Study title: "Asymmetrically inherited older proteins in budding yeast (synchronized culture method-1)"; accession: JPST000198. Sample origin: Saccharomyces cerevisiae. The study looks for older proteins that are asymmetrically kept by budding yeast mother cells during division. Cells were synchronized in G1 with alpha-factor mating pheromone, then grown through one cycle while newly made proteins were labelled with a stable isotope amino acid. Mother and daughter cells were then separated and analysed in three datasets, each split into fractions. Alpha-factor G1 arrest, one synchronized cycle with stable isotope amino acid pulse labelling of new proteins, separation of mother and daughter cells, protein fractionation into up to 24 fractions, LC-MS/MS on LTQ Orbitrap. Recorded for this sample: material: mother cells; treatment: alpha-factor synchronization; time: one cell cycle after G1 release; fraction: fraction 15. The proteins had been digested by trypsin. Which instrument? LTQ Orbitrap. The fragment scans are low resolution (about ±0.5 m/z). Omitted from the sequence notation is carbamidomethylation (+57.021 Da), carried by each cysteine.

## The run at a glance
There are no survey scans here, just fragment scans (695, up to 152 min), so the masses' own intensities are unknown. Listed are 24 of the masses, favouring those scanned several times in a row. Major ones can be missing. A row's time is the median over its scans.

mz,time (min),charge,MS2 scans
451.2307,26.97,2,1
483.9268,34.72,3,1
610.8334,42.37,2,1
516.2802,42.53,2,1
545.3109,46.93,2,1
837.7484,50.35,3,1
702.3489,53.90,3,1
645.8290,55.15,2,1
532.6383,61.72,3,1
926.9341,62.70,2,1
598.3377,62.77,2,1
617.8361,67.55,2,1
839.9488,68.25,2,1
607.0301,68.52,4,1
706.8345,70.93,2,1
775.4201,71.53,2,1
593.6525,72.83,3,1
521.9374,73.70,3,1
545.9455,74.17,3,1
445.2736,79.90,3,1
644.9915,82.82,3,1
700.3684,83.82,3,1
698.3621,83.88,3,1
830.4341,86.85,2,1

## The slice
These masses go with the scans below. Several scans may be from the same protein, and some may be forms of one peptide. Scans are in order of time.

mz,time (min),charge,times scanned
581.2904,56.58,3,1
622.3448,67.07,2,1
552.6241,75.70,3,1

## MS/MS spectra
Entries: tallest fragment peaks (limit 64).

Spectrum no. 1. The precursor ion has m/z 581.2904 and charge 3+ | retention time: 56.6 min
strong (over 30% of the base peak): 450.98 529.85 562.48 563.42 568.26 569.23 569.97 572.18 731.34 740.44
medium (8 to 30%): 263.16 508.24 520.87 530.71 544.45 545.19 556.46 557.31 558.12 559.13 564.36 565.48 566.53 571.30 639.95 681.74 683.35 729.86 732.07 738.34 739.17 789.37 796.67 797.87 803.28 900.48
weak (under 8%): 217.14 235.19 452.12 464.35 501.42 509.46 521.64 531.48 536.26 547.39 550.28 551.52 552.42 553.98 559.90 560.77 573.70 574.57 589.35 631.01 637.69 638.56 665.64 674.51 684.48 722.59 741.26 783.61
What it could be:
  FDNSTLGTPTTHVSMK[Label:13C(6)]: moderate, 80%
Fragment ions: y14++ 740.44 | b11++ 568.26 | y13++ 683.35 | y12++ 639.95 | y15++ 797.87 | b2 263.16 | b14++ 729.86 | a2 235.19 | b4 464.35

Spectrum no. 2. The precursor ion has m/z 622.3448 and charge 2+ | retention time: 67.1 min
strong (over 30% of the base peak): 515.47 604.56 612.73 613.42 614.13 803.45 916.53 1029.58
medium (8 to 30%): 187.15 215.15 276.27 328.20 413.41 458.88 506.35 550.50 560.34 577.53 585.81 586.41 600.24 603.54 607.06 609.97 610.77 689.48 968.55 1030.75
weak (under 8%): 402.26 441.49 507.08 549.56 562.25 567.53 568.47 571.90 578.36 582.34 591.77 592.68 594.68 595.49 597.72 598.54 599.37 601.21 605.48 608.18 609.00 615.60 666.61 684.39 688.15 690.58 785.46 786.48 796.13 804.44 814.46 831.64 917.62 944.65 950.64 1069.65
What it could be:
  TILLNEFHTR: very high, 99%
Fragment ions: precursor-H2O++ 613.42 | y8++ 515.47 | y6 803.45 | y8 1029.58 | y7 916.53 | y4 560.34 | y5 689.48 | a4 or y3 413.41 | y8-H2O++ 506.35 | b8 968.55 | y2 276.27 | y7++ 458.88 | b2 215.15 | b3 328.20 | y8 isotope 1030.75 | a2 187.15 | y6 isotope 804.44 | b9 1069.65 | y7 isotope 917.62 | y6-H2O 785.46 | y6++ 402.26 | b6 684.39 | b4 441.49 | b8-H2O 950.64 | b7-NH3 814.46 | y9++ 571.90 | y5 isotope 690.58 | b7 831.64

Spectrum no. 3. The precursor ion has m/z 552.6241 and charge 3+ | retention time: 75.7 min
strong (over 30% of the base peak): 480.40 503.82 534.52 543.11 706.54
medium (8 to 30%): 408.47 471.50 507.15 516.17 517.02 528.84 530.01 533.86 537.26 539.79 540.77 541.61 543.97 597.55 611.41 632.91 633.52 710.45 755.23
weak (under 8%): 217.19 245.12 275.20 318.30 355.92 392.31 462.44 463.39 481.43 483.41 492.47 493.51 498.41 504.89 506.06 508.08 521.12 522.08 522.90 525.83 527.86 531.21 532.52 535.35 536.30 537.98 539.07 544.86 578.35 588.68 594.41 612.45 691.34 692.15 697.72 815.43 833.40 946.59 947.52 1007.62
What it could be:
  FPFADAPSIVQAHQK: very high, 99%
Fragment ions: y14+++ 503.82 | y13++ 706.54 | y11++ 597.55 | y12++ 632.91 | y10++ 539.79 | b8-H2O++ 408.47 | y14++ 755.23 | y13+++ 471.50 | y5 611.41 | y6 710.45 | b9 946.59 | y4 483.41 | b2 245.12 | b9 isotope 947.52 | a2 217.19 | y9 1007.62 | y5 isotope 612.45 | b8 833.40 | y2 275.20 | b5 578.35 | b3 392.31

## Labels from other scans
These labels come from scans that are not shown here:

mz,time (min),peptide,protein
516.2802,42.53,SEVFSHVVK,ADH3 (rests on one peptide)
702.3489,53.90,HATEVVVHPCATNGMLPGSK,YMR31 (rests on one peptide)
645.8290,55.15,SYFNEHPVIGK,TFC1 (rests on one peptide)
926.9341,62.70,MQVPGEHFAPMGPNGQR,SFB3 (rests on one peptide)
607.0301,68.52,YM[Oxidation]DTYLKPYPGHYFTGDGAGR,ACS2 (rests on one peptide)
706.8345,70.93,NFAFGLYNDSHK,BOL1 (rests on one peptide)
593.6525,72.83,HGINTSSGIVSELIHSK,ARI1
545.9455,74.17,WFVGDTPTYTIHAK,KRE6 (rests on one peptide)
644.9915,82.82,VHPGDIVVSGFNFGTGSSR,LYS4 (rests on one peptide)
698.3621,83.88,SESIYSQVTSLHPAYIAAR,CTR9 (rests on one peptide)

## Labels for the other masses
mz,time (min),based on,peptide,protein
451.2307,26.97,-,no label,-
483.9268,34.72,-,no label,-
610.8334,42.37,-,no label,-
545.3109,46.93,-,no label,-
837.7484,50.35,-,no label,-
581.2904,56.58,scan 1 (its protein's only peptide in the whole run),FDNSTLGTPTTHVSMK[Label:13C(6)] (uncertain),"NOT5, if the peptide is right (rests on one peptide)"
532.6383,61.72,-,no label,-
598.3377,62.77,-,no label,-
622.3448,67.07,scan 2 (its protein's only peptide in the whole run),TILLNEFHTR,URB1 (rests on one peptide)
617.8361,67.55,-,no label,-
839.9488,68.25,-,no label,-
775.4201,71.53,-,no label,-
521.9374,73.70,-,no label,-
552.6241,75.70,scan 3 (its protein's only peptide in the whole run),FPFADAPSIVQAHQK,PEX10 (rests on one peptide)
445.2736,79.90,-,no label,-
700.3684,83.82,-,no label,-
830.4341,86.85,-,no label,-